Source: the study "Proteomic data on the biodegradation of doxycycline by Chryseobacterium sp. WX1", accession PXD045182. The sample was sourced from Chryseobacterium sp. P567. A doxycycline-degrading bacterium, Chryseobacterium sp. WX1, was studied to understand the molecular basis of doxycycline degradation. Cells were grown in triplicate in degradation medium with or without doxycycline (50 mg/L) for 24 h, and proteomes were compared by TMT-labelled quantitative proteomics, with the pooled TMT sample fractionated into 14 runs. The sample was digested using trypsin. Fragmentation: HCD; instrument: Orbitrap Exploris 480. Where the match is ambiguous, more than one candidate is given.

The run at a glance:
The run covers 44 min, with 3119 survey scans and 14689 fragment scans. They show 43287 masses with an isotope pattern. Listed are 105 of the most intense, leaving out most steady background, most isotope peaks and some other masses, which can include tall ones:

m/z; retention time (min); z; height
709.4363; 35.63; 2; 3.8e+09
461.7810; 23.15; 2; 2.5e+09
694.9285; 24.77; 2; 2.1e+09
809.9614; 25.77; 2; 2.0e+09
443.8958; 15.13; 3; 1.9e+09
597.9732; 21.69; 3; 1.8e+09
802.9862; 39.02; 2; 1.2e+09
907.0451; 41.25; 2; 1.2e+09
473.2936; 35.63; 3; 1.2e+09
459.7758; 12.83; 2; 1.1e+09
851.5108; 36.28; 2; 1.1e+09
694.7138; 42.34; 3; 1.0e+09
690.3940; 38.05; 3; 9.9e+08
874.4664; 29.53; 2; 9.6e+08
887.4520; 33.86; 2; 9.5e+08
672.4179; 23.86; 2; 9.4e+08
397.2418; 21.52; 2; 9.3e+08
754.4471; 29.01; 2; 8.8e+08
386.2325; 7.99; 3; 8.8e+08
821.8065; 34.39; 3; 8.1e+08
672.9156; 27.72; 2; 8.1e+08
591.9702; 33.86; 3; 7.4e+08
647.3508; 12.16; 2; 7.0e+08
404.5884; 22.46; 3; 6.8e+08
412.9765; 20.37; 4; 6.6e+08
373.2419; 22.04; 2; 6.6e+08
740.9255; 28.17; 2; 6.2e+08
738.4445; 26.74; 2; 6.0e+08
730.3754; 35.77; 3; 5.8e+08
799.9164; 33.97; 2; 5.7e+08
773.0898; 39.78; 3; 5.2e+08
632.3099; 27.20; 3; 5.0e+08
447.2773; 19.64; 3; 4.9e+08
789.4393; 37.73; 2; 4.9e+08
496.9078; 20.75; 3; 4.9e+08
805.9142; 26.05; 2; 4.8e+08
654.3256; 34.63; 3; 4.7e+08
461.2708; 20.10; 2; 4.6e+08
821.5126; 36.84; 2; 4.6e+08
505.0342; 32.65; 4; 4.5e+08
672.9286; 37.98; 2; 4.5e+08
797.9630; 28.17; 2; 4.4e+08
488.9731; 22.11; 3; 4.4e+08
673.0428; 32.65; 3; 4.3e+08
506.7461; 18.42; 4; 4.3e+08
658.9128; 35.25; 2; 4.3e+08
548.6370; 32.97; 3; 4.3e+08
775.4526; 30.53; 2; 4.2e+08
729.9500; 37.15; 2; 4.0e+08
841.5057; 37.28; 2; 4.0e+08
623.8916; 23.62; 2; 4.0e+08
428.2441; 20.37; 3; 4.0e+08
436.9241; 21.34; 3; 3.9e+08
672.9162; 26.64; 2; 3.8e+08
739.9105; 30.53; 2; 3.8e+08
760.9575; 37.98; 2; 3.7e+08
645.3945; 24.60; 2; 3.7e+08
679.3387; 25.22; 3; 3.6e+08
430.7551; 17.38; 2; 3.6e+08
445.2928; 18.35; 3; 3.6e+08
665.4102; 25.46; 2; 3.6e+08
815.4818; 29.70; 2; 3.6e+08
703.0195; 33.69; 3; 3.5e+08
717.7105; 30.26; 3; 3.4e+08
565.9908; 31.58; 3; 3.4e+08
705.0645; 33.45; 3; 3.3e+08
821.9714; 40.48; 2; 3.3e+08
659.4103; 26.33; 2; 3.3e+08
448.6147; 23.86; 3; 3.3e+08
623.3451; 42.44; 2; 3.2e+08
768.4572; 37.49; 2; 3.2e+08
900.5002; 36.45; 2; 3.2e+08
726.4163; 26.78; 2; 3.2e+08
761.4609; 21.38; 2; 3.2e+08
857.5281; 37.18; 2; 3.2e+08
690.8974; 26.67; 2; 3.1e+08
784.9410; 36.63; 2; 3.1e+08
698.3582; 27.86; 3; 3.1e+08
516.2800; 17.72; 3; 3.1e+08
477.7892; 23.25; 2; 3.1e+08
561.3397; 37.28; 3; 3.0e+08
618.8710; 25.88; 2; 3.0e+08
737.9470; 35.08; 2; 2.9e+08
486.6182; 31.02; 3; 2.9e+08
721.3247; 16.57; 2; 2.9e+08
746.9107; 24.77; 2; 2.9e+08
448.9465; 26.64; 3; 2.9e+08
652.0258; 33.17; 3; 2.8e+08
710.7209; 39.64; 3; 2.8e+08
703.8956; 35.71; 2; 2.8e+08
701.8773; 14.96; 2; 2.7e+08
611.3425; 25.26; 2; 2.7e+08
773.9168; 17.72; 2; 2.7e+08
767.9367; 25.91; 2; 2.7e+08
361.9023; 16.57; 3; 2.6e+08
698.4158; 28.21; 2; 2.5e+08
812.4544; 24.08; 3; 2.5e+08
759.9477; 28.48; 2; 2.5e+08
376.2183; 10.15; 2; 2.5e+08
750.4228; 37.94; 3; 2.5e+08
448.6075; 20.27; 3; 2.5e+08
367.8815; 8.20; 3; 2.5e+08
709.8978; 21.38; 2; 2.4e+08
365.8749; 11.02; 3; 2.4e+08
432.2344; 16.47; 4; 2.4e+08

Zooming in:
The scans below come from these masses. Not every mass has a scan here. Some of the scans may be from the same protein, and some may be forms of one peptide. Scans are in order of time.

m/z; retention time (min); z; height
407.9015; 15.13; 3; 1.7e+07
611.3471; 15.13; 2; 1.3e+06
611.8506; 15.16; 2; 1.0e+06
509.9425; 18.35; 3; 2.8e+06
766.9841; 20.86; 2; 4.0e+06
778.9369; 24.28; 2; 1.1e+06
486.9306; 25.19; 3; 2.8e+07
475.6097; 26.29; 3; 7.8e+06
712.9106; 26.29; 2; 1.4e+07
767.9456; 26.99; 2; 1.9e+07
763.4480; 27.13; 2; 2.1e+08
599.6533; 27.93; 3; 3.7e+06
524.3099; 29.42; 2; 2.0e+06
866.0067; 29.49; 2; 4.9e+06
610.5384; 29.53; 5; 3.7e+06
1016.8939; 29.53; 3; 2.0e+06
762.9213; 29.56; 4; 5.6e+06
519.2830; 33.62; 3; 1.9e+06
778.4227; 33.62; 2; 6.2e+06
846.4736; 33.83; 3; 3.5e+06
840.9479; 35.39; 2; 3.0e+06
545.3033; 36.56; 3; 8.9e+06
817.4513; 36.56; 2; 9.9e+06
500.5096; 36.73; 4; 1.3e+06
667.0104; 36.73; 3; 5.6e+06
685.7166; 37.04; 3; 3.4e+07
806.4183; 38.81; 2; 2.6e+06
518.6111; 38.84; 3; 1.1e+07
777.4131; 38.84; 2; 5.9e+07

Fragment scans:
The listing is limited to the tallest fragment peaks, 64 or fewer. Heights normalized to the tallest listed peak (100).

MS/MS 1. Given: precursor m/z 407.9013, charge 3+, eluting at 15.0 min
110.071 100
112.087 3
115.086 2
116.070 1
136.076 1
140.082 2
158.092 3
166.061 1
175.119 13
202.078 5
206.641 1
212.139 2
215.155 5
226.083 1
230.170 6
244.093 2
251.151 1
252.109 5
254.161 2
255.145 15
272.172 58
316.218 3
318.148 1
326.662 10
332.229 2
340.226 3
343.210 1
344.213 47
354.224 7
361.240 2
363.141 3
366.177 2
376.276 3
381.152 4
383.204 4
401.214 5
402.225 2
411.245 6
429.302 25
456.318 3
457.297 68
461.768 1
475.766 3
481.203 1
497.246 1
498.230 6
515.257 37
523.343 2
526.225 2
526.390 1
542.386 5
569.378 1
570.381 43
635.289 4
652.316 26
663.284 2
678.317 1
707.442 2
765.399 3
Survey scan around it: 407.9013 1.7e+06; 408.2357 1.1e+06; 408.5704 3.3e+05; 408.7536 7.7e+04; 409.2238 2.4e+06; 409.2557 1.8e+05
Assignments: 110.071 = Imm-H; 112.087 = Imm-R-NH3; 158.092 = y1-NH3; 175.119 = y1; 226.083 = int NE-H2O; 230.170 = tag ion; 244.093 = int NE; 251.151 = int LH; 252.109 = int HN; 254.161 = y2-H2O; 255.145 = y2-NH3; 272.172 = y2; 316.218 = a1; 318.148 = y5-NH3++; 326.662 = y5++; 344.213 = b1; 354.224 = b4++; 363.141 = int HNE-H2O; 381.152 = int HNE; 383.204 = y6++; 401.214 = y3; 402.225 = prec-NH3+++; 411.245 = b5++; 429.302 = a2; 457.297 = b2; 475.766 = b6++; 497.246 = y4-H2O; 498.230 = y4-NH3; 515.257 = y4; 542.386 = a3; 570.381 = b3; 635.289 = y5-NH3; 652.316 = y5; 707.442 = b4; 765.399 = y6
Interpretation: [+229.1629]-NILHNEPR (very strong, 99%)
Protein: Oxidoreductase (AOB46_11095, A0A0N0ZUK2, Chryseobacterium indologenes)

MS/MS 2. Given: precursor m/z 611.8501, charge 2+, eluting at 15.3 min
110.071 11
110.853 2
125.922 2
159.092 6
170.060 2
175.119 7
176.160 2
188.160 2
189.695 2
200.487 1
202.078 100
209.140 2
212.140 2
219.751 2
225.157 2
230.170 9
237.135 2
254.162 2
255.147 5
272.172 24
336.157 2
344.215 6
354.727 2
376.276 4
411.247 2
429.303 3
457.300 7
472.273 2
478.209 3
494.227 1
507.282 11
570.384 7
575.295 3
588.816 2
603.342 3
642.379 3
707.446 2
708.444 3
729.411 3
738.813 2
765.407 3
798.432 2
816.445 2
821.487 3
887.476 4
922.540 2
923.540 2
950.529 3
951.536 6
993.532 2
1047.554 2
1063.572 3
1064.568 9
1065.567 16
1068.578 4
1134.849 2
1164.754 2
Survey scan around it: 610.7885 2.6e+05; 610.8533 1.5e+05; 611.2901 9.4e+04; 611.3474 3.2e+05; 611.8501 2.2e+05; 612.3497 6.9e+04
Assignments: 110.071 = Imm-H; 175.119 = y1; 230.170 = tag ion; 254.162 = y2-H2O; 255.147 = y2-NH3; 272.172 = y2; 344.215 = b1; 411.247 = b5++; 429.303 = a2; 457.300 = b2; 478.209 = int HNEP; 570.384 = b3; 707.446 = b4; 708.444 = b4 13C; 765.407 = y6; 821.487 = b5; 922.540 = a6; 923.540 = a6 13C; 950.529 = b6; 951.536 = b6 13C
Interpretation: [+229.1629]-NILHNEPR as its M+1 isotope (very strong, 99%)
Protein: Oxidoreductase (AOB46_11095, A0A0N0ZUK2, Chryseobacterium indologenes)

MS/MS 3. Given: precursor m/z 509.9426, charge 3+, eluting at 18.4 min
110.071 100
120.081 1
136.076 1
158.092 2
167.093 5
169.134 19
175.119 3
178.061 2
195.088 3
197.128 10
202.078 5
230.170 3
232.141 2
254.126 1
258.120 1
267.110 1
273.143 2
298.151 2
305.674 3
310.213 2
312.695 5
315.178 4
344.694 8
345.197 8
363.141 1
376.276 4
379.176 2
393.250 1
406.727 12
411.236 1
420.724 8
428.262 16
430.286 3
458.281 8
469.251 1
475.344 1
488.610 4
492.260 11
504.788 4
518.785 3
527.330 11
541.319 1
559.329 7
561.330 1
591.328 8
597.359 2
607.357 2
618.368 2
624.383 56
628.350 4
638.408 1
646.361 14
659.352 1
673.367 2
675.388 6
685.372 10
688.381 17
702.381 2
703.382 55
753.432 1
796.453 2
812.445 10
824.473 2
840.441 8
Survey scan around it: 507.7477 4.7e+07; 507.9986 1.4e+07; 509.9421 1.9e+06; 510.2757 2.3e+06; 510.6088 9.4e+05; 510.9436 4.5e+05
Assignments: 110.071 = Imm-H; 158.092 = y1-NH3; 167.093 = int GH-CO; 169.134 = int PV-CO; 175.119 = y1; 195.088 = int GH; 197.128 = int PV; 230.170 = tag ion; 232.141 = y2; 310.213 = int PVI; 312.695 = y6-CH4SO++; 315.178 = y3-CH4SO; 344.694 = y6++; 345.197 = b1; 379.176 = y3; 420.724 = b6++; 428.262 = y4-CH4SO; 430.286 = a2; 458.281 = b2; 469.251 = b7++; 488.610 = prec-CH4SO+++; 492.260 = y4; 518.785 = b8++; 527.330 = y5-CH4SO; 541.319 = b3-H2O; 559.329 = b3; 591.328 = y5; 618.368 = a4; 624.383 = y6-CH4SO; 628.350 = b4-H2O; 646.361 = b4; 675.388 = a5; 685.372 = b5-H2O; 688.381 = y6; 703.382 = b5; 812.445 = a6; 840.441 = b6
Interpretation: [+229.1629]-DITSGHPVIM[+15.9949]GR (very strong, 99%)
Protein: Dihydrofolate reductase (EG352_18815, A0AAD1DWM1, Chryseobacterium indologenes)

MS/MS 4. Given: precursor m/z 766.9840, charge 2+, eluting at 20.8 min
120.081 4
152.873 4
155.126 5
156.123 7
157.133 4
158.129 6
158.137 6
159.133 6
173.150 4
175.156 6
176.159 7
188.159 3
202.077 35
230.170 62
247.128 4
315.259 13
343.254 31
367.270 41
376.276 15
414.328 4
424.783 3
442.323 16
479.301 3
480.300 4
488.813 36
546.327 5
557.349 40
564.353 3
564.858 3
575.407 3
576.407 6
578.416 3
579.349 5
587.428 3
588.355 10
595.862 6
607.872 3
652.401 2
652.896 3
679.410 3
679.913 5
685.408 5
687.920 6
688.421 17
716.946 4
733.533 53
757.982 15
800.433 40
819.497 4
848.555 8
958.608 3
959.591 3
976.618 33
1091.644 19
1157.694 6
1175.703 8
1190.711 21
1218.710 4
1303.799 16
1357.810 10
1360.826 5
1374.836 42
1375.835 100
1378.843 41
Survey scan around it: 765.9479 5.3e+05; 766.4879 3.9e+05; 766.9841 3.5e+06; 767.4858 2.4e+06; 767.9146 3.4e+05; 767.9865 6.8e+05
Assignments: 230.170 = tag ion; 315.259 = a1; 343.254 = b1; 376.276 = y1; 414.328 = a2; 442.323 = b2; 480.300 = y4-NH3++; 488.813 = y4++; 546.327 = y5++; 557.349 = b3; 579.349 = b6++; 595.862 = y6++; 685.408 = b4; 733.533 = y2; 757.982 = prec-H2O++; 800.433 = b5; 848.555 = y3; 958.608 = y4-H2O; 959.591 = y4-NH3; 976.618 = y4; 1091.644 = y5; 1157.694 = b6; 1190.711 = y6
Interpretation: [+229.1629]-LVDQDK[+229.1629]K[+229.1629] (very strong, 98%)
Protein: Insulinase family protein (EU348_15445, A0A411DQ58, Chryseobacterium indologenes)

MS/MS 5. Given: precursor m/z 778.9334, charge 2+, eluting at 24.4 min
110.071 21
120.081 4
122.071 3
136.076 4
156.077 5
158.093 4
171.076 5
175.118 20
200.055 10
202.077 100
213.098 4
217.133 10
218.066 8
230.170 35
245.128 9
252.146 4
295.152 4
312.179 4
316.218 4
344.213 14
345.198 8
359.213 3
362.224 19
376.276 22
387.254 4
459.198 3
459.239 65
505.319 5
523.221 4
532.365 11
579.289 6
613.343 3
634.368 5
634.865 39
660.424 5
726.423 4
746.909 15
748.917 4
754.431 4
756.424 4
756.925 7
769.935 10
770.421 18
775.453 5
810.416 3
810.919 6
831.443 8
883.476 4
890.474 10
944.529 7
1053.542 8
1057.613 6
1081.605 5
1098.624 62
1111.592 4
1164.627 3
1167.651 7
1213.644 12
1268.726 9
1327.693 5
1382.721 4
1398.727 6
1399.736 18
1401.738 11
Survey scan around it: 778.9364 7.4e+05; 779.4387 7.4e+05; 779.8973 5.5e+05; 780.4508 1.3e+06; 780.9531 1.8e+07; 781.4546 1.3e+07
Assignments: 110.071 = Imm-H; 158.093 = y1-NH3; 175.118 = y1; 230.170 = tag ion; 295.152 = y2-NH3; 312.179 = y2; 316.218 = a1; 344.213 = b1; 459.239 = b2; 613.343 = y5; 726.423 = y6; 769.935 = prec-H2O++; 770.421 = prec-NH3++; 831.443 = b6; 944.529 = b7; 1057.613 = b8; 1081.605 = y10-NH3; 1098.624 = y10; 1213.644 = y11; 1382.721 = b11
Interpretation: [+229.1629]-NN[+0.9840]GTTIILSTHR (very strong, 99%)
Protein: ABC transporter ATP-binding protein (EU348_04915, A0A411DJI4, Chryseobacterium indologenes)

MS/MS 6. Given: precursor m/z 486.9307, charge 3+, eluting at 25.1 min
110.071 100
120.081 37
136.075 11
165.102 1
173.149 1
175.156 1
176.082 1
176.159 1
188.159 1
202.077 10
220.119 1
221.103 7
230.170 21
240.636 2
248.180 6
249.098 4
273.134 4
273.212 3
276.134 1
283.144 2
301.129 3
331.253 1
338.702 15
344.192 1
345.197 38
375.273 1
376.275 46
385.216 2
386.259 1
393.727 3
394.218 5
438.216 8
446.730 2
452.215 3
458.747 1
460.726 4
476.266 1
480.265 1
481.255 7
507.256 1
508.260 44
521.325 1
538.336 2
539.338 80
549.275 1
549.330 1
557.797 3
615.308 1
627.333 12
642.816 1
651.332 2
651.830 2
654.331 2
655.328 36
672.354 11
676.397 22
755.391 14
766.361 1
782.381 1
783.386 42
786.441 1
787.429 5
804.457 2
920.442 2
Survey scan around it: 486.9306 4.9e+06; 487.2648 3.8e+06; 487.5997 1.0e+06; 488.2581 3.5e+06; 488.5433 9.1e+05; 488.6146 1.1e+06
Assignments: 110.071 = Imm-H; 120.081 = Imm-F; 136.075 = Imm-Y; 230.170 = tag ion; 273.134 = int HY-CO; 276.134 = int FQ; 301.129 = int HY; 338.702 = y3++; 345.197 = b1; 376.275 = y1; 394.218 = y4-NH3++; 452.215 = b5-NH3++; 460.726 = b5++; 476.266 = y5++; 480.265 = a2; 481.255 = prec-NH3+++; 508.260 = b2; 521.325 = y2-H2O; 539.338 = y2; 557.797 = y6++; 627.333 = a3; 655.328 = b3; 676.397 = y3; 755.391 = a4; 766.361 = b4-NH3; 783.386 = b4; 786.441 = y4-H2O; 787.429 = y4-NH3; 804.457 = y4; 920.442 = b5
Interpretation: [+229.1629]-N[+0.9840]YFQHYK[+229.1629] (very strong, 99%)
Protein: VWA domain-containing protein (EU348_11680, A0A411DND8, Chryseobacterium indologenes)

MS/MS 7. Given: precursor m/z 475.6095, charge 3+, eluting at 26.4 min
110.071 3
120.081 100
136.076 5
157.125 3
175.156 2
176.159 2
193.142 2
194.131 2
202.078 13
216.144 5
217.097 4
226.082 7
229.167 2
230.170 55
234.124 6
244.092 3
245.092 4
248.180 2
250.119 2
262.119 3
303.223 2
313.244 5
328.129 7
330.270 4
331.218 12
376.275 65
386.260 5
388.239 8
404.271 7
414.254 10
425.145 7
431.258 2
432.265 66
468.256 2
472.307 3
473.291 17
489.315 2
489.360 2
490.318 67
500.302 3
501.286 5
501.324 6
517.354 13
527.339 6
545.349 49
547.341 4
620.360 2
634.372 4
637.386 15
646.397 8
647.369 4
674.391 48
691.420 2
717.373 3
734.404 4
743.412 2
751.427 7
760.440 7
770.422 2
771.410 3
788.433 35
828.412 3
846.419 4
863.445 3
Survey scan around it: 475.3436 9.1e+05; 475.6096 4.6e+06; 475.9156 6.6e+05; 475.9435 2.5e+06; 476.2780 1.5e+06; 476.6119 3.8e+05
Assignments: 120.081 = Imm-F; 226.082 = int EN-H2O; 230.170 = tag ion; 234.124 = int NF-CO; 244.092 = int EN; 262.119 = int NF; 303.223 = a1; 331.218 = b1; 376.275 = y1; 404.271 = a2; 414.254 = b2-H2O; 432.265 = b2; 472.307 = y2-H2O; 473.291 = y2-NH3; 490.318 = y2; 517.354 = a3; 527.339 = b3-H2O; 545.349 = b3; 620.360 = y3-NH3; 637.386 = y3; 646.397 = a4; 674.391 = b4; 734.404 = y4-NH3; 751.427 = y4; 760.440 = a5; 770.422 = b5-H2O; 771.410 = b5-NH3; 788.433 = b5; 863.445 = y5-NH3
Interpretation: [+229.1629]-TTIENFNK[+229.1629] (very strong, 99%)
Protein: N-acetyl-alpha-D-glucosaminyl L-malate synthase BshA (bshA, A0A411DSF2, Chryseobacterium indologenes)

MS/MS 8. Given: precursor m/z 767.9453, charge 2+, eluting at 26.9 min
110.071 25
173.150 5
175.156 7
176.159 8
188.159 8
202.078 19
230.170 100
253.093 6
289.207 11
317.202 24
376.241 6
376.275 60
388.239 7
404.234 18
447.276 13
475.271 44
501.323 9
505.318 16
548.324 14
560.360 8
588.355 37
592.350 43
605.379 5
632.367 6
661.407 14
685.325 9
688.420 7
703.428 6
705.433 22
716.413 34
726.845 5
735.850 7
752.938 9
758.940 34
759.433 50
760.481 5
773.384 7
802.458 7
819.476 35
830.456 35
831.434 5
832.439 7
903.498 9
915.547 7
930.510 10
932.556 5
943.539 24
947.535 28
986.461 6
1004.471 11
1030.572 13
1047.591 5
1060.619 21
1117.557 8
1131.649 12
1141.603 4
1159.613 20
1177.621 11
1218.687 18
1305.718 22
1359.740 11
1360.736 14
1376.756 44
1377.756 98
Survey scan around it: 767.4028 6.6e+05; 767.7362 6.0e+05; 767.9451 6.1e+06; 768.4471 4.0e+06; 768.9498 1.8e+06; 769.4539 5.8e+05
Assignments: 230.170 = tag ion; 289.207 = a1; 317.202 = b1; 376.241 = a2; 376.275 = y1; 404.234 = b2; 447.276 = a3; 475.271 = b3; 505.318 = y2; 560.360 = a4; 588.355 = b4; 592.350 = y3; 688.420 = a5; 705.433 = y4; 716.413 = b5; 758.940 = prec-H2O++; 759.433 = prec-NH3++; 802.458 = a6; 819.476 = y5; 830.456 = b6; 915.547 = a7; 930.510 = y6-NH3; 943.539 = b7; 947.535 = y6; 1030.572 = b8; 1060.619 = y7; 1131.649 = y8; 1141.603 = b9-H2O; 1159.613 = b9; 1218.687 = y9
Interpretation: [+229.1629]-SSALQNLSEK[+229.1629] (very strong, 99%)
Protein: Trehalase (EU348_06020, A0A411DK96, Chryseobacterium indologenes)

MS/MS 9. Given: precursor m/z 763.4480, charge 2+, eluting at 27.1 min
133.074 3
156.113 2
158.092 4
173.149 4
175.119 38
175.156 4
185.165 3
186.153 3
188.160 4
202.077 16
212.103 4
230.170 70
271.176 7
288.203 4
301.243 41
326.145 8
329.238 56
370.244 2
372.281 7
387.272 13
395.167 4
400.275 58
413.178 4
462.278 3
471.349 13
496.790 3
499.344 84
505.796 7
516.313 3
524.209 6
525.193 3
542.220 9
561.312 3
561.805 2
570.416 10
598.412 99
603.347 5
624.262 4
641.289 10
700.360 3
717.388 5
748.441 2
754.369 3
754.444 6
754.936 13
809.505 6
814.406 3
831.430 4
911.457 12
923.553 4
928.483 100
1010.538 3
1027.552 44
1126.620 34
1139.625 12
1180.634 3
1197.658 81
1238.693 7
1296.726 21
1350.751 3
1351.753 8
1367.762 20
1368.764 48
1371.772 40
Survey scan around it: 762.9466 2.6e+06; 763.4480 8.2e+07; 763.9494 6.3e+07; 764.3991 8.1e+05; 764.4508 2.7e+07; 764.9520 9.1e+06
Assignments: 158.092 = y1-NH3; 175.119 = y1; 212.103 = int PN; 230.170 = tag ion; 271.176 = y2-NH3; 288.203 = y2; 301.243 = a1; 326.145 = int PNN; 329.238 = b1; 370.244 = y3-NH3; 372.281 = a2; 387.272 = y3; 400.275 = b2; 413.178 = int PNNS; 471.349 = a3; 499.344 = b3; 516.313 = y4; 542.220 = int PNNSE; 570.416 = a4; 598.412 = b4; 603.347 = y5; 641.289 = int PNNSEV; 700.360 = y6-NH3; 717.388 = y6; 754.444 = prec-H2O++; 754.936 = prec-NH3++; 809.505 = b6; 814.406 = y7-NH3; 831.430 = y7; 911.457 = y8-NH3; 923.553 = b7; 928.483 = y8; 1027.552 = y9; 1126.620 = y10; 1139.625 = b9; 1180.634 = y11-NH3; 1197.658 = y11; 1238.693 = b10
Interpretation: [+229.1629]-VAVVPNNSEVIR (very strong, 99%)
Protein: VWA domain-containing protein (EU348_11680, A0A411DND8, Chryseobacterium indologenes)

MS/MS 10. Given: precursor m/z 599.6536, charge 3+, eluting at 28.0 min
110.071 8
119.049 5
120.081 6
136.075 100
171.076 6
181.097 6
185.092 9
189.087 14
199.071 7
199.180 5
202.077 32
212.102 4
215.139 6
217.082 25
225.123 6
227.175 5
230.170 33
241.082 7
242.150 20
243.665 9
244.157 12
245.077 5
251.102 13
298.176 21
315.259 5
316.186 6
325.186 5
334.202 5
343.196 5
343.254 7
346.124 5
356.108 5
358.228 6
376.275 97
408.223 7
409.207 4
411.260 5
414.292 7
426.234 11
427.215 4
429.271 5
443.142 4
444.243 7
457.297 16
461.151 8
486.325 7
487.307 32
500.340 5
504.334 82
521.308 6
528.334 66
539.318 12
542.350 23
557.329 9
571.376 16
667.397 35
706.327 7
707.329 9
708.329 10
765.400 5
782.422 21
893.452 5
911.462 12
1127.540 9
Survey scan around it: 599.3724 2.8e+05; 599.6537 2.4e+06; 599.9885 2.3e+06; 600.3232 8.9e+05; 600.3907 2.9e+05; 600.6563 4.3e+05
Assignments: 136.075 = Imm-Y; 189.087 = int SE-CO; 199.071 = int SE-H2O; 199.180 = int LI-CO; 215.139 = int TL; 217.082 = int SE; 225.123 = b2-NH3; 227.175 = int LI; 230.170 = tag ion; 242.150 = b2; 244.157 = y2-NH3++; 245.077 = int ED; 298.176 = int TTL-H2O; 316.186 = int TTL; 325.186 = b3-H2O; 334.202 = y3++; 343.196 = b3; 346.124 = int SEE; 376.275 = y1; 426.234 = b4-H2O; 427.215 = b4-NH3; 429.271 = int TTLI; 444.243 = b4; 461.151 = int SEED; 486.325 = y2-H2O; 487.307 = y2-NH3; 504.334 = y2; 539.318 = b5-H2O; 557.329 = b5; 667.397 = y3; 765.400 = y4-NH3; 782.422 = y4; 893.452 = y5-H2O; 911.462 = y5; 1127.540 = y7
Interpretation: LQTTLISEEDYQK[+229.1629] (very strong, 99%)
Protein: Insulinase family protein (EU348_15445, A0A411DQ58, Chryseobacterium indologenes)

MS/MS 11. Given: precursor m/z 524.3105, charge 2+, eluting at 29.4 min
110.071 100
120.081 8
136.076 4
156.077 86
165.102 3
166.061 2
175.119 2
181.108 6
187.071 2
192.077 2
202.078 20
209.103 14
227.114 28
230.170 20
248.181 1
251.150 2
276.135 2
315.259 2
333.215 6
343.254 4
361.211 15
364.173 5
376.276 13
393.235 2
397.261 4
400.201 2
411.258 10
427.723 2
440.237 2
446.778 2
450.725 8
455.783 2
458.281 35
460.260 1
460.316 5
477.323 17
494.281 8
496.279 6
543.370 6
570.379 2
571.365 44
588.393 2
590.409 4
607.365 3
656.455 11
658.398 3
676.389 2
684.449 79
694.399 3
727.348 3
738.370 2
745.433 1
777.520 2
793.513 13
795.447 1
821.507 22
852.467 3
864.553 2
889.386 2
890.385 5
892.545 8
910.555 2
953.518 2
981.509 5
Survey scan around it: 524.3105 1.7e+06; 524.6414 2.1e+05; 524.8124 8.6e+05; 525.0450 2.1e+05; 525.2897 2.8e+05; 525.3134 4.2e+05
Assignments: 110.071 = Imm-H; 156.077 = y1; 209.103 = y2-H2O; 227.114 = y2; 230.170 = tag ion; 251.150 = int LH; 315.259 = a1; 343.254 = b1; 364.173 = y3; 411.258 = b5++; 446.778 = b6++; 458.281 = b2; 543.370 = a3; 571.365 = b3; 656.455 = a4; 684.449 = b4; 793.513 = a5; 821.507 = b5; 864.553 = a6; 892.545 = b6
Interpretation: [+229.1629]-LDLLHAH (very strong, 98%)
Protein: N-acetyl-alpha-D-glucosaminyl L-malate synthase BshA (bshA, A0A411DSF2, Chryseobacterium indologenes)

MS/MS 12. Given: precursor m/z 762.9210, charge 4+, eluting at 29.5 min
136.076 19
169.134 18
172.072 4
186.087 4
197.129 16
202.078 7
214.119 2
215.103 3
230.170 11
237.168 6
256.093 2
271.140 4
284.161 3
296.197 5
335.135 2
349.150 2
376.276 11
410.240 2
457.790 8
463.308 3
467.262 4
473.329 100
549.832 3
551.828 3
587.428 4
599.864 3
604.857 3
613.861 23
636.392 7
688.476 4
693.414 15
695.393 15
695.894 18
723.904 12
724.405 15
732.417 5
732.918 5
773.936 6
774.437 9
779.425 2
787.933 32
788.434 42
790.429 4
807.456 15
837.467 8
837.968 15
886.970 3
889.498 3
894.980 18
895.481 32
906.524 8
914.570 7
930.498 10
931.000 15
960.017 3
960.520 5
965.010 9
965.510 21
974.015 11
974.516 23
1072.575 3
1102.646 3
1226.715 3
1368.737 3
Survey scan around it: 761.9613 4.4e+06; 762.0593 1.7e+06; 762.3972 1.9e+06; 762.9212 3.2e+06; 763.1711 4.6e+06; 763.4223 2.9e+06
Assignments: 136.076 = Imm-Y; 169.134 = int PV-CO; 172.072 = int NG; 186.087 = int GQ; 197.129 = int PV; 214.119 = int VN; 215.103 = int VD; 230.170 = tag ion; 237.168 = y2++; 271.140 = int VNG; 284.161 = int SPV; 296.197 = int PVV; 335.135 = int NGY; 349.150 = int QYG; 376.276 = y1; 410.240 = int PVVN; 457.790 = b4++; 467.262 = int PVVNG; 473.329 = y2; 549.832 = b6++; 551.828 = y8++; 587.428 = b1; 604.857 = b7-H2O++; 613.861 = b7++; 636.392 = y3; 688.476 = b2; 693.414 = y4; 695.393 = b8++; 695.894 = b8++ 13C; 723.904 = b9++; 724.405 = b9++ 13C; 779.425 = b10-NH3++; 787.933 = b10++; 788.434 = b10++ 13C; 790.429 = y5-NH3; 807.456 = y5; 837.467 = b11++; 837.968 = b11++ 13C; 889.498 = y6-NH3; 894.980 = b12++; 895.481 = b12++ 13C; 906.524 = y6; 914.570 = b4; 930.498 = b13++; 931.000 = b13++ 13C; 965.010 = b14-H2O++; 965.510 = b14-NH3++; 974.015 = b14++; 974.516 = b14++ 13C; 1102.646 = y8; 1226.715 = b7
Interpretation: [+229.1629]-K[+229.1629]TPEPSQYGQVDASPVVNGYPK[+229.1629] (very strong, 99%)
Protein: VWA domain-containing protein (EU348_11680, A0A411DND8, Chryseobacterium indologenes)

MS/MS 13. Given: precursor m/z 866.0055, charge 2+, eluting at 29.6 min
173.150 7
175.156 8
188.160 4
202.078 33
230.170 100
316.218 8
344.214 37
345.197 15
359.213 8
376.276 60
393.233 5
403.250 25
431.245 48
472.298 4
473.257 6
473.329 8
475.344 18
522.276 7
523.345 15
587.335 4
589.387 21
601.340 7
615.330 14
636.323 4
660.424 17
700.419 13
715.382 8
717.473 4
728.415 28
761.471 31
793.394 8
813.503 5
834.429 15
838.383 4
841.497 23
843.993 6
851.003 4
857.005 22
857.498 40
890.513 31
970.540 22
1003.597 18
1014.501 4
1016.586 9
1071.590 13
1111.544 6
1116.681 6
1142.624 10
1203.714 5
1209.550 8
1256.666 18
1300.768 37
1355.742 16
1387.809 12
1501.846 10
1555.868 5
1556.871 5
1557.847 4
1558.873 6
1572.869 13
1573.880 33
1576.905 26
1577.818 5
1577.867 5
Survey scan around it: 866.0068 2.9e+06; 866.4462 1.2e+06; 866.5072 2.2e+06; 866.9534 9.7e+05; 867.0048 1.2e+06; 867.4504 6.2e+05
Assignments: 230.170 = tag ion; 316.218 = a1; 344.214 = b1; 376.276 = y1; 403.250 = a2; 431.245 = b2; 475.344 = y2; 587.335 = a4; 589.387 = y3; 615.330 = b4; 660.424 = y4; 700.419 = a5; 728.415 = b5; 761.471 = y5; 813.503 = a6; 841.497 = b6; 857.005 = prec-H2O++; 857.498 = prec-NH3++; 890.513 = y6; 970.540 = b7; 1003.597 = y7; 1071.590 = b8; 1116.681 = y8; 1142.624 = b9; 1203.714 = y9; 1256.666 = b10; 1300.768 = y10; 1355.742 = b11; 1387.809 = y11
Interpretation: [+229.1629]-NSPSLIETANVK[+229.1629] (very strong, 99%)
Protein: VWA domain-containing protein (EU348_11680, A0A411DND8, Chryseobacterium indologenes)

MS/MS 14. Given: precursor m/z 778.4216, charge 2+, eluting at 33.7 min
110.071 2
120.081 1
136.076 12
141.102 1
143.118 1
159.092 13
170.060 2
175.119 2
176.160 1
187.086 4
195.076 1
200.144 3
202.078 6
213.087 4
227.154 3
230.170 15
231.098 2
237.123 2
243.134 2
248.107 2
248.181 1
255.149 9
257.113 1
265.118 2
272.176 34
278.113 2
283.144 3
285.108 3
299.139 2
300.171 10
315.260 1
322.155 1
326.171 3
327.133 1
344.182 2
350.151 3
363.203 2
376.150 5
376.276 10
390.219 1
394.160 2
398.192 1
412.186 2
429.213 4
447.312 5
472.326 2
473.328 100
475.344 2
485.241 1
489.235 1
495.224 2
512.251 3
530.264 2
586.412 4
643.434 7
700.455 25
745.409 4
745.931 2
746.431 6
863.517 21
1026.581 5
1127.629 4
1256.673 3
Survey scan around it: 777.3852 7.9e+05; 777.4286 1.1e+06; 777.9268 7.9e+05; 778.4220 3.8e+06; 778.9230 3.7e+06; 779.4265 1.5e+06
Assignments: 136.076 = Imm-Y; 159.092 = Imm-W; 213.087 = int ET-H2O; 230.170 = tag ion; 231.098 = int ET; 237.123 = int TY-CO; 243.134 = int IE; 265.118 = int TY; 272.176 = a2; 278.113 = int YGG; 299.139 = int YY-CO; 300.171 = b2; 326.171 = int IET-H2O; 327.133 = int YY; 344.182 = int IET; 376.150 = int ETY-H2O; 376.276 = y1; 394.160 = int ETY; 429.213 = b3; 473.328 = y2; 512.251 = b4-H2O; 530.264 = b4; 586.412 = y3; 643.434 = y4; 700.455 = y5; 863.517 = y6; 1026.581 = y7; 1127.629 = y8; 1256.673 = y9
Interpretation: WIETYYGGIPK[+229.1629] (very strong, 99%)
Protein: Insulinase family protein (EU348_15445, A0A411DQ58, Chryseobacterium indologenes)

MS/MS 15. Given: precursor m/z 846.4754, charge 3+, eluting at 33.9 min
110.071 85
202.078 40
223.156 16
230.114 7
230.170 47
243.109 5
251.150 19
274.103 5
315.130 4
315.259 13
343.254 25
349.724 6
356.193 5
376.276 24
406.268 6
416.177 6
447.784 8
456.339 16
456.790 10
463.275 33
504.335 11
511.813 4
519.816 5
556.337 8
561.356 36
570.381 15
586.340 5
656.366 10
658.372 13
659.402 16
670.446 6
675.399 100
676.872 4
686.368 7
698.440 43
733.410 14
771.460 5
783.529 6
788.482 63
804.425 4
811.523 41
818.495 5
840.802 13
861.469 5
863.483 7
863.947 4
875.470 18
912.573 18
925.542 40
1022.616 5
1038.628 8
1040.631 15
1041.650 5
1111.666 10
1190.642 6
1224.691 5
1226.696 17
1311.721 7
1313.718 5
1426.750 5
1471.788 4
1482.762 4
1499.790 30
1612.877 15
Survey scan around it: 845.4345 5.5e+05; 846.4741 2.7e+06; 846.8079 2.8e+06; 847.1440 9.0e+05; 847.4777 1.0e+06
Assignments: 110.071 = Imm-H; 223.156 = int IH-CO; 230.114 = int TQ; 230.170 = tag ion; 243.109 = int NQ; 251.150 = int IH; 274.103 = int ADS; 315.130 = int QAD; 315.259 = a1; 343.254 = b1; 356.193 = int INQ; 376.276 = y1; 416.177 = int TQAD; 456.339 = b2; 463.275 = y6++; 504.335 = y2; 519.816 = y7++; 561.356 = y3; 570.381 = b3; 656.366 = y10++; 658.372 = y4-NH3; 670.446 = a4; 675.399 = y4; 698.440 = b4; 771.460 = y5-NH3; 783.529 = a5; 788.482 = y5; 804.425 = y13-H2O++; 811.523 = b5; 840.802 = prec-NH3+++; 863.947 = y14++; 875.470 = b14++; 912.573 = b6; 925.542 = y6; 1022.616 = b7-H2O; 1038.628 = y7; 1040.631 = b7; 1111.666 = b8; 1224.691 = y9; 1226.696 = b9; 1311.721 = y10; 1313.718 = b10; 1426.750 = y11; 1471.788 = a12; 1482.762 = b12-NH3; 1499.790 = b12; 1612.877 = b13
Interpretation: [+229.1629]-IINQITQADSGEIHINGQK[+229.1629] (very strong, 99%)
Protein: ABC transporter ATP-binding protein (EU348_04915, A0A411DJI4, Chryseobacterium indologenes)

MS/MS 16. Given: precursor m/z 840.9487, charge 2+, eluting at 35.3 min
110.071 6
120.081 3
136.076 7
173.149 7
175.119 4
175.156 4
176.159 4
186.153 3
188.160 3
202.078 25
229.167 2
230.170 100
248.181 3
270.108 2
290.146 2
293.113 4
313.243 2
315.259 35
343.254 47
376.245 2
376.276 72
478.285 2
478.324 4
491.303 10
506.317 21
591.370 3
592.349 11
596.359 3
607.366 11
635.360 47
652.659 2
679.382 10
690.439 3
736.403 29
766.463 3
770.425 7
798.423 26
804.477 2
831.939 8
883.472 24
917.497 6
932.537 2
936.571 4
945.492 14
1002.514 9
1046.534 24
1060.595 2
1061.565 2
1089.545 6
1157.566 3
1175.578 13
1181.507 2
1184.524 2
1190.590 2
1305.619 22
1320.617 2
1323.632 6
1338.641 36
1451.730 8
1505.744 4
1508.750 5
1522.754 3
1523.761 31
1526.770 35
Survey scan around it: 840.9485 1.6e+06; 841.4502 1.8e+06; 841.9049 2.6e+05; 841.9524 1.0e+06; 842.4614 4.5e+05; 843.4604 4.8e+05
Assignments: 120.081 = Imm-F; 136.076 = Imm-Y; 230.170 = tag ion; 293.113 = int YE; 315.259 = a1; 343.254 = b1; 376.276 = y1; 478.324 = a2; 491.303 = y2; 506.317 = b2; 592.349 = y3; 607.366 = a3; 635.360 = b3; 679.382 = y4; 736.403 = y5; 770.425 = a4; 798.423 = b4; 831.939 = prec-H2O++; 883.472 = y6; 917.497 = a5; 945.492 = b5; 1002.514 = b6; 1046.534 = y7; 1089.545 = b7; 1157.566 = y8-H2O; 1175.578 = y8; 1190.590 = b8; 1305.619 = b9; 1338.641 = y9
Interpretation: [+229.1629]-IYEYFGSTDK[+229.1629] (very strong, 99%)
Protein: TetR/AcrR family transcriptional regulator (EU348_21140, A0A411DT59, Chryseobacterium indologenes)

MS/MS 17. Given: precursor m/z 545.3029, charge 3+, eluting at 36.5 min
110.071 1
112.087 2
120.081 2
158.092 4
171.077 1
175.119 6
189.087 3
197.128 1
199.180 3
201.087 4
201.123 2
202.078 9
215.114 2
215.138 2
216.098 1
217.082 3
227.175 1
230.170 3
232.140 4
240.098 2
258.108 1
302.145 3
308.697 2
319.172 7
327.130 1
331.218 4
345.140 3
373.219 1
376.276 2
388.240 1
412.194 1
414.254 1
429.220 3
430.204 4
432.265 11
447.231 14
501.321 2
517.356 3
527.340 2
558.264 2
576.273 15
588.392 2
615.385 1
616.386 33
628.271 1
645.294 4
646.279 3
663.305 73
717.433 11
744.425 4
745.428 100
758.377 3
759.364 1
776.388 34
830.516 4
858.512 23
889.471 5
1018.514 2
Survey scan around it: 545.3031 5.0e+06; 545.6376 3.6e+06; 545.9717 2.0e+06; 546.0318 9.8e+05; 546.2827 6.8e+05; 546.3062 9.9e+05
Assignments: 112.087 = Imm-R-NH3; 158.092 = y1-NH3; 175.119 = y1; 189.087 = int SE-CO; 197.128 = int TL-H2O; 199.180 = int II-CO; 201.087 = int AE; 201.123 = int IS; 215.114 = y2-NH3; 215.138 = int TL; 216.098 = int QS; 217.082 = int SE; 227.175 = int II; 230.170 = tag ion; 232.140 = y2; 240.098 = int EQ-H2O; 258.108 = int EQ; 302.145 = y3-NH3; 319.172 = y3; 327.130 = int SEQ-H2O; 331.218 = b1; 345.140 = int SEQ; 414.254 = b2-H2O; 429.220 = y4-H2O; 430.204 = y4-NH3; 432.265 = b2; 447.231 = y4; 517.356 = a3; 527.340 = b3-H2O; 558.264 = y5-H2O; 576.273 = y5; 588.392 = a4; 616.386 = b4; 645.294 = y6-H2O; 646.279 = y6-NH3; 663.305 = y6; 717.433 = a5; 745.428 = b5; 758.377 = y7-H2O; 759.364 = y7-NH3; 776.388 = y7; 830.516 = a6; 858.512 = b6; 889.471 = y8; 1018.514 = y9
Interpretation: [+229.1629]-TTLAEIISEQSGR (very strong, 99%)
Protein: Replication-associated recombination protein A (EU348_09250, A0A411DLZ3, Chryseobacterium indologenes)

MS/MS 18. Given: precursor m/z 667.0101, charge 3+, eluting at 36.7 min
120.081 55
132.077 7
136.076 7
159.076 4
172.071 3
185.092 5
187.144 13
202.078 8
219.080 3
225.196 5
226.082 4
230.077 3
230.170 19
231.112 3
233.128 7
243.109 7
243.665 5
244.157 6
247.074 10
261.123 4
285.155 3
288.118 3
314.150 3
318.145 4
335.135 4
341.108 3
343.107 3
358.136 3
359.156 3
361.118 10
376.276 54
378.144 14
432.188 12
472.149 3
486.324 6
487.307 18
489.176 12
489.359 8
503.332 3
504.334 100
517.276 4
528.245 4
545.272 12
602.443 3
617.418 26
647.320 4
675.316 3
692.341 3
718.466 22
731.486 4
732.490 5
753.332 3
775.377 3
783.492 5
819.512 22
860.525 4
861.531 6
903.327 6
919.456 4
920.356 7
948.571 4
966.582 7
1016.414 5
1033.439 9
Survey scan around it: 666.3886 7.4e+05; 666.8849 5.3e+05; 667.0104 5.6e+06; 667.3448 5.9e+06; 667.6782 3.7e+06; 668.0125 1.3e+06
Assignments: 120.081 = Imm-F; 136.076 = Imm-Y; 172.071 = int GN; 219.080 = a2; 230.077 = int DN; 230.170 = tag ion; 233.128 = int PY-CO; 243.109 = int NQ; 244.157 = y2-NH3++; 247.074 = b2; 261.123 = int PY; 285.155 = int GNL; 318.145 = int PYG; 335.135 = int YGN; 343.107 = b3-H2O; 358.136 = int DNQ; 361.118 = b3; 376.276 = y1; 432.188 = int PYGN; 472.149 = b4-NH3; 486.324 = y2-H2O; 487.307 = y2-NH3; 489.176 = b4; 504.334 = y2; 545.272 = int PYGNL; 617.418 = y3; 692.341 = int PYGNLF; 718.466 = y4; 819.512 = y5; 903.327 = b8-NH3; 920.356 = b8; 948.571 = y6-H2O; 966.582 = y6; 1016.414 = b9-NH3; 1033.439 = b9
Interpretation: MDNQPYGNLFTTIQK[+229.1629] (very strong, 99%)
Protein: Insulinase family protein (EU348_15445, A0A411DQ58, Chryseobacterium indologenes)

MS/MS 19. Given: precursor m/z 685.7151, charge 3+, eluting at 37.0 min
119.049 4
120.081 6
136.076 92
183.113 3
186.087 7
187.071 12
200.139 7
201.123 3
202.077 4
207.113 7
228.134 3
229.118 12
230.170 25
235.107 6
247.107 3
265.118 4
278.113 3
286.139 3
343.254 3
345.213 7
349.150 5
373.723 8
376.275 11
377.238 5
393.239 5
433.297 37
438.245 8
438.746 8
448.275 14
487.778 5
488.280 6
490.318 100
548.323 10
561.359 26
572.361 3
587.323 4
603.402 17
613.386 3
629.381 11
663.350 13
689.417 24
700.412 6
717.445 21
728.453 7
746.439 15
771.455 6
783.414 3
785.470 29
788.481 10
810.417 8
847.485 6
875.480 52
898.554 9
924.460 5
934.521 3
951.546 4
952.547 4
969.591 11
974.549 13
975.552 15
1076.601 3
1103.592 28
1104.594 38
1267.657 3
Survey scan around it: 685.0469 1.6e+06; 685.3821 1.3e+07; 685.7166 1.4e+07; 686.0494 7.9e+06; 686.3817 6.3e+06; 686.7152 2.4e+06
Assignments: 120.081 = Imm-F; 136.076 = Imm-Y; 186.087 = int QG; 187.071 = int GE; 200.139 = int NL-CO; 201.123 = int EV-CO; 207.113 = int YA-CO; 228.134 = int NL; 229.118 = int EV; 230.170 = tag ion; 235.107 = int YA; 286.139 = int GEV; 349.150 = int YAN; 376.275 = y1; 377.238 = b1; 433.297 = y2; 448.275 = b2; 490.318 = y3; 561.359 = b3; 603.402 = y4; 689.417 = b4; 700.412 = y5-NH3; 717.445 = y5; 746.439 = b5; 771.455 = y6-NH3; 788.481 = y6; 847.485 = a6; 875.480 = b6; 934.521 = y7-NH3; 951.546 = y7; 952.547 = y7 13C; 974.549 = b7; 975.552 = b7 13C; 1103.592 = b8; 1104.594 = b8 13C
Interpretation: [+229.1629]-FALQGEVEYANLGGK[+229.1629] as its M+1 isotope (very strong, 99%)
Protein: PorT family protein (EU348_02505, A0A411DII0, Chryseobacterium indologenes)

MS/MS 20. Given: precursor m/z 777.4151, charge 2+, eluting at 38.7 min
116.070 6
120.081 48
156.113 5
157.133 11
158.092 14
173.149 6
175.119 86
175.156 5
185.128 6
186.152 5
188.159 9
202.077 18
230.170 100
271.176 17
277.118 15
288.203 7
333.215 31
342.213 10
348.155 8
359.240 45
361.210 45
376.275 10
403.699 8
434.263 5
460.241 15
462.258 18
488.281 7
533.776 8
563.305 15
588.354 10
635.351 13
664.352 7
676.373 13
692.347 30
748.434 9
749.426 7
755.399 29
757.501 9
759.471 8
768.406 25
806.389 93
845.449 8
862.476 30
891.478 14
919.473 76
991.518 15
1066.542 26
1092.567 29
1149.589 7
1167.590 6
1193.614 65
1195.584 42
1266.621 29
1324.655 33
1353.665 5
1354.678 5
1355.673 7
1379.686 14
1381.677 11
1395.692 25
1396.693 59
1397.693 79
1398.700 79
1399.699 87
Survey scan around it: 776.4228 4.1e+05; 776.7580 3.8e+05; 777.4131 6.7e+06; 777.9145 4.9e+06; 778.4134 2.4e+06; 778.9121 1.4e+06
Assignments: 120.081 = Imm-F; 157.133 = int AI-CO; 158.092 = y1-NH3; 175.119 = y1; 185.128 = int AI; 230.170 = tag ion; 271.176 = y2-NH3; 277.118 = int FE; 288.203 = y2; 333.215 = a1; 342.213 = y3-NH3; 348.155 = int FEA; 359.240 = y3; 361.210 = b1; 434.263 = a2; 462.258 = b2; 488.281 = y4; 563.305 = b3; 635.351 = y5; 664.352 = a4; 692.347 = b4; 748.434 = y6; 768.406 = prec-H2O++; 806.389 = b5; 845.449 = y7-NH3; 862.476 = y7; 891.478 = a6; 919.473 = b6; 991.518 = y8; 1066.542 = b7; 1092.567 = y9; 1167.590 = a8; 1193.614 = y10; 1195.584 = b8; 1266.621 = b9
Interpretation: [+229.1629]-MTTENIFEAIR (very strong, 99%)
Protein: Uncharacterized protein (EU348_03280, A0A411DIZ5, Chryseobacterium indologenes)

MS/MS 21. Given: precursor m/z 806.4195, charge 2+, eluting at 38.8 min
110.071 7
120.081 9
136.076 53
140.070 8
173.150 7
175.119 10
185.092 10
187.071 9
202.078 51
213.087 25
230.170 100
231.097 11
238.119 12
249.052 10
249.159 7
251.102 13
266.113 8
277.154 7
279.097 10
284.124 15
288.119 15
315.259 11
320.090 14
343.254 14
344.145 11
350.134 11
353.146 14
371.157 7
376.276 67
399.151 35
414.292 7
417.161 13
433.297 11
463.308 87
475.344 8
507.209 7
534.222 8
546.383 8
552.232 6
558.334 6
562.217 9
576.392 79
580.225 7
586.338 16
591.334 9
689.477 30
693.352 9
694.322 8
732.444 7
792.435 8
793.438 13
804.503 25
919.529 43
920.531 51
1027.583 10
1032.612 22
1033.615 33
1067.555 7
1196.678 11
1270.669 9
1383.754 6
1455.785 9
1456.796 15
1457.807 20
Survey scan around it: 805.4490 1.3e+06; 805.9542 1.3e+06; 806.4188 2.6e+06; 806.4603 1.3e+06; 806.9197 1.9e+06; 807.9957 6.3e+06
Assignments: 136.076 = Imm-Y; 187.071 = int AD; 213.087 = b2-H2O; 230.170 = tag ion; 231.097 = b2; 249.159 = int YL-CO; 251.102 = int DY-CO; 277.154 = int YL; 279.097 = int DY; 284.124 = b3-H2O; 288.119 = int TAD; 344.145 = int LDD; 350.134 = int ADY; 376.276 = y1; 399.151 = b4-H2O; 417.161 = b4; 463.308 = y2; 507.209 = int DYLD; 552.232 = a5; 562.217 = b5-H2O; 576.392 = y3; 580.225 = b5; 689.477 = y4; 804.503 = y5; 919.529 = y6; 1032.612 = y7
Interpretation: ETADYLDDILSK[+229.1629] (very strong, 99%)
Protein: Protein translocase subunit SecY (secY, A0A1Z3W7D4, Chryseobacterium indologenes)

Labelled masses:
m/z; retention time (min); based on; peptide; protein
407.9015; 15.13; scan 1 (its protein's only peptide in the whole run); [+229.1629]-NILHNEPR; Oxidoreductase (A0A0N0ZUK2) (rests on one peptide)
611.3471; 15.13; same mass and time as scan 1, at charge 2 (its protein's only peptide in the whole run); [+229.1629]-NILHNEPR; Oxidoreductase (A0A0N0ZUK2) (rests on one peptide)
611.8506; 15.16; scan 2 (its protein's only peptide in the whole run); [+229.1629]-NILHNEPR as its M+1 isotope; Oxidoreductase (A0A0N0ZUK2) (rests on one peptide)
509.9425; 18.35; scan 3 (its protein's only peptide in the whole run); [+229.1629]-DITSGHPVIM[+15.9949]GR; Dihydrofolate reductase (A0AAD1DWM1) (rests on one peptide)
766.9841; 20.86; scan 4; [+229.1629]-LVDQDK[+229.1629]K[+229.1629]; Insulinase family protein (A0A411DQ58)
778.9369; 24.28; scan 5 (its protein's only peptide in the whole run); [+229.1629]-NN[+0.9840]GTTIILSTHR; ABC transporter ATP-binding protein (A0A411DJI4) (rests on one peptide)
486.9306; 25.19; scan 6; [+229.1629]-N[+0.9840]YFQHYK[+229.1629]; VWA domain-containing protein (A0A411DND8)
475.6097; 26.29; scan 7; [+229.1629]-TTIENFNK[+229.1629]; bshA
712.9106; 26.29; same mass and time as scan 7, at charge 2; [+229.1629]-TTIENFNK[+229.1629]; bshA
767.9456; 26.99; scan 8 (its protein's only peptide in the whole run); [+229.1629]-SSALQNLSEK[+229.1629]; Trehalase (A0A411DK96) (rests on one peptide)
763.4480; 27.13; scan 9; [+229.1629]-VAVVPNNSEVIR; VWA domain-containing protein (A0A411DND8)
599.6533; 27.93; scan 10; LQTTLISEEDYQK[+229.1629]; Insulinase family protein (A0A411DQ58)
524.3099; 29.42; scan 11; [+229.1629]-LDLLHAH; bshA
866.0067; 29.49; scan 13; [+229.1629]-NSPSLIETANVK[+229.1629]; VWA domain-containing protein (A0A411DND8)
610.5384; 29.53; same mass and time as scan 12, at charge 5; [+229.1629]-K[+229.1629]TPEPSQYGQVDASPVVNGYPK[+229.1629]; VWA domain-containing protein (A0A411DND8)
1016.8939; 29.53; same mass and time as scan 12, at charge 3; [+229.1629]-K[+229.1629]TPEPSQYGQVDASPVVNGYPK[+229.1629]; VWA domain-containing protein (A0A411DND8)
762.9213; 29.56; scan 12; [+229.1629]-K[+229.1629]TPEPSQYGQVDASPVVNGYPK[+229.1629]; VWA domain-containing protein (A0A411DND8)
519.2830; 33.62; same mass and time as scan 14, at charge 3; WIETYYGGIPK[+229.1629]; Insulinase family protein (A0A411DQ58)
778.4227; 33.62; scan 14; WIETYYGGIPK[+229.1629]; Insulinase family protein (A0A411DQ58)
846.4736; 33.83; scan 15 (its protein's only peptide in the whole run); [+229.1629]-IINQITQADSGEIHINGQK[+229.1629]; ABC transporter ATP-binding protein (A0A411DJI4) (rests on one peptide)
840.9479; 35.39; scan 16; [+229.1629]-IYEYFGSTDK[+229.1629]; TetR/AcrR family transcriptional regulator (A0A411DT59)
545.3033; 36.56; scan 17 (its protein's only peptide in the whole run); [+229.1629]-TTLAEIISEQSGR; Replication-associated recombination protein A (A0A411DLZ3) (rests on one peptide)
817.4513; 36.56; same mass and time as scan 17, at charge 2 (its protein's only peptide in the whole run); [+229.1629]-TTLAEIISEQSGR; Replication-associated recombination protein A (A0A411DLZ3) (rests on one peptide)
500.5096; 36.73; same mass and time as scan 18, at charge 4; MDNQPYGNLFTTIQK[+229.1629]; Insulinase family protein (A0A411DQ58)
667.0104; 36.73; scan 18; MDNQPYGNLFTTIQK[+229.1629]; Insulinase family protein (A0A411DQ58)
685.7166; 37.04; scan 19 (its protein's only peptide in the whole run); [+229.1629]-FALQGEVEYANLGGK[+229.1629] as its M+1 isotope; PorT family protein (A0A411DII0) (rests on one peptide)
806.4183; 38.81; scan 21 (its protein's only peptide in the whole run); ETADYLDDILSK[+229.1629]; secY (rests on one peptide)
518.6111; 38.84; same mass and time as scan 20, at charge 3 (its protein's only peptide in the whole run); [+229.1629]-MTTENIFEAIR; Uncharacterized protein (A0A411DIZ5) (rests on one peptide)
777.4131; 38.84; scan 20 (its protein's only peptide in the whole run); [+229.1629]-MTTENIFEAIR; Uncharacterized protein (A0A411DIZ5) (rests on one peptide)

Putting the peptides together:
- Scans 4, 10, 14 and 18: 4 peptides of Insulinase family protein (EU348_15445, A0A411DQ58, Chryseobacterium indologenes). These scans cover residues 154-168, 224-234, 302-308 and 351-363 of its 437 residues.
- Scans 5 and 15: 2 peptides of ABC transporter ATP-binding protein (EU348_04915, A0A411DJI4, Chryseobacterium indologenes). These scans cover residues 48-66 and 179-190 of its 303 residues.
- Scans 6, 9, 12 and 13: 4 peptides of VWA domain-containing protein (EU348_11680, A0A411DND8, Chryseobacterium indologenes). These scans cover residues 29-50, 143-154, 169-180 and 749-755 of its 801 residues.
- Scans 7 and 11: 2 peptides of N-acetyl-alpha-D-glucosaminyl L-malate synthase BshA (bshA, A0A411DSF2, Chryseobacterium indologenes). These scans cover residues 85-91 and 370-377 of its 382 residues.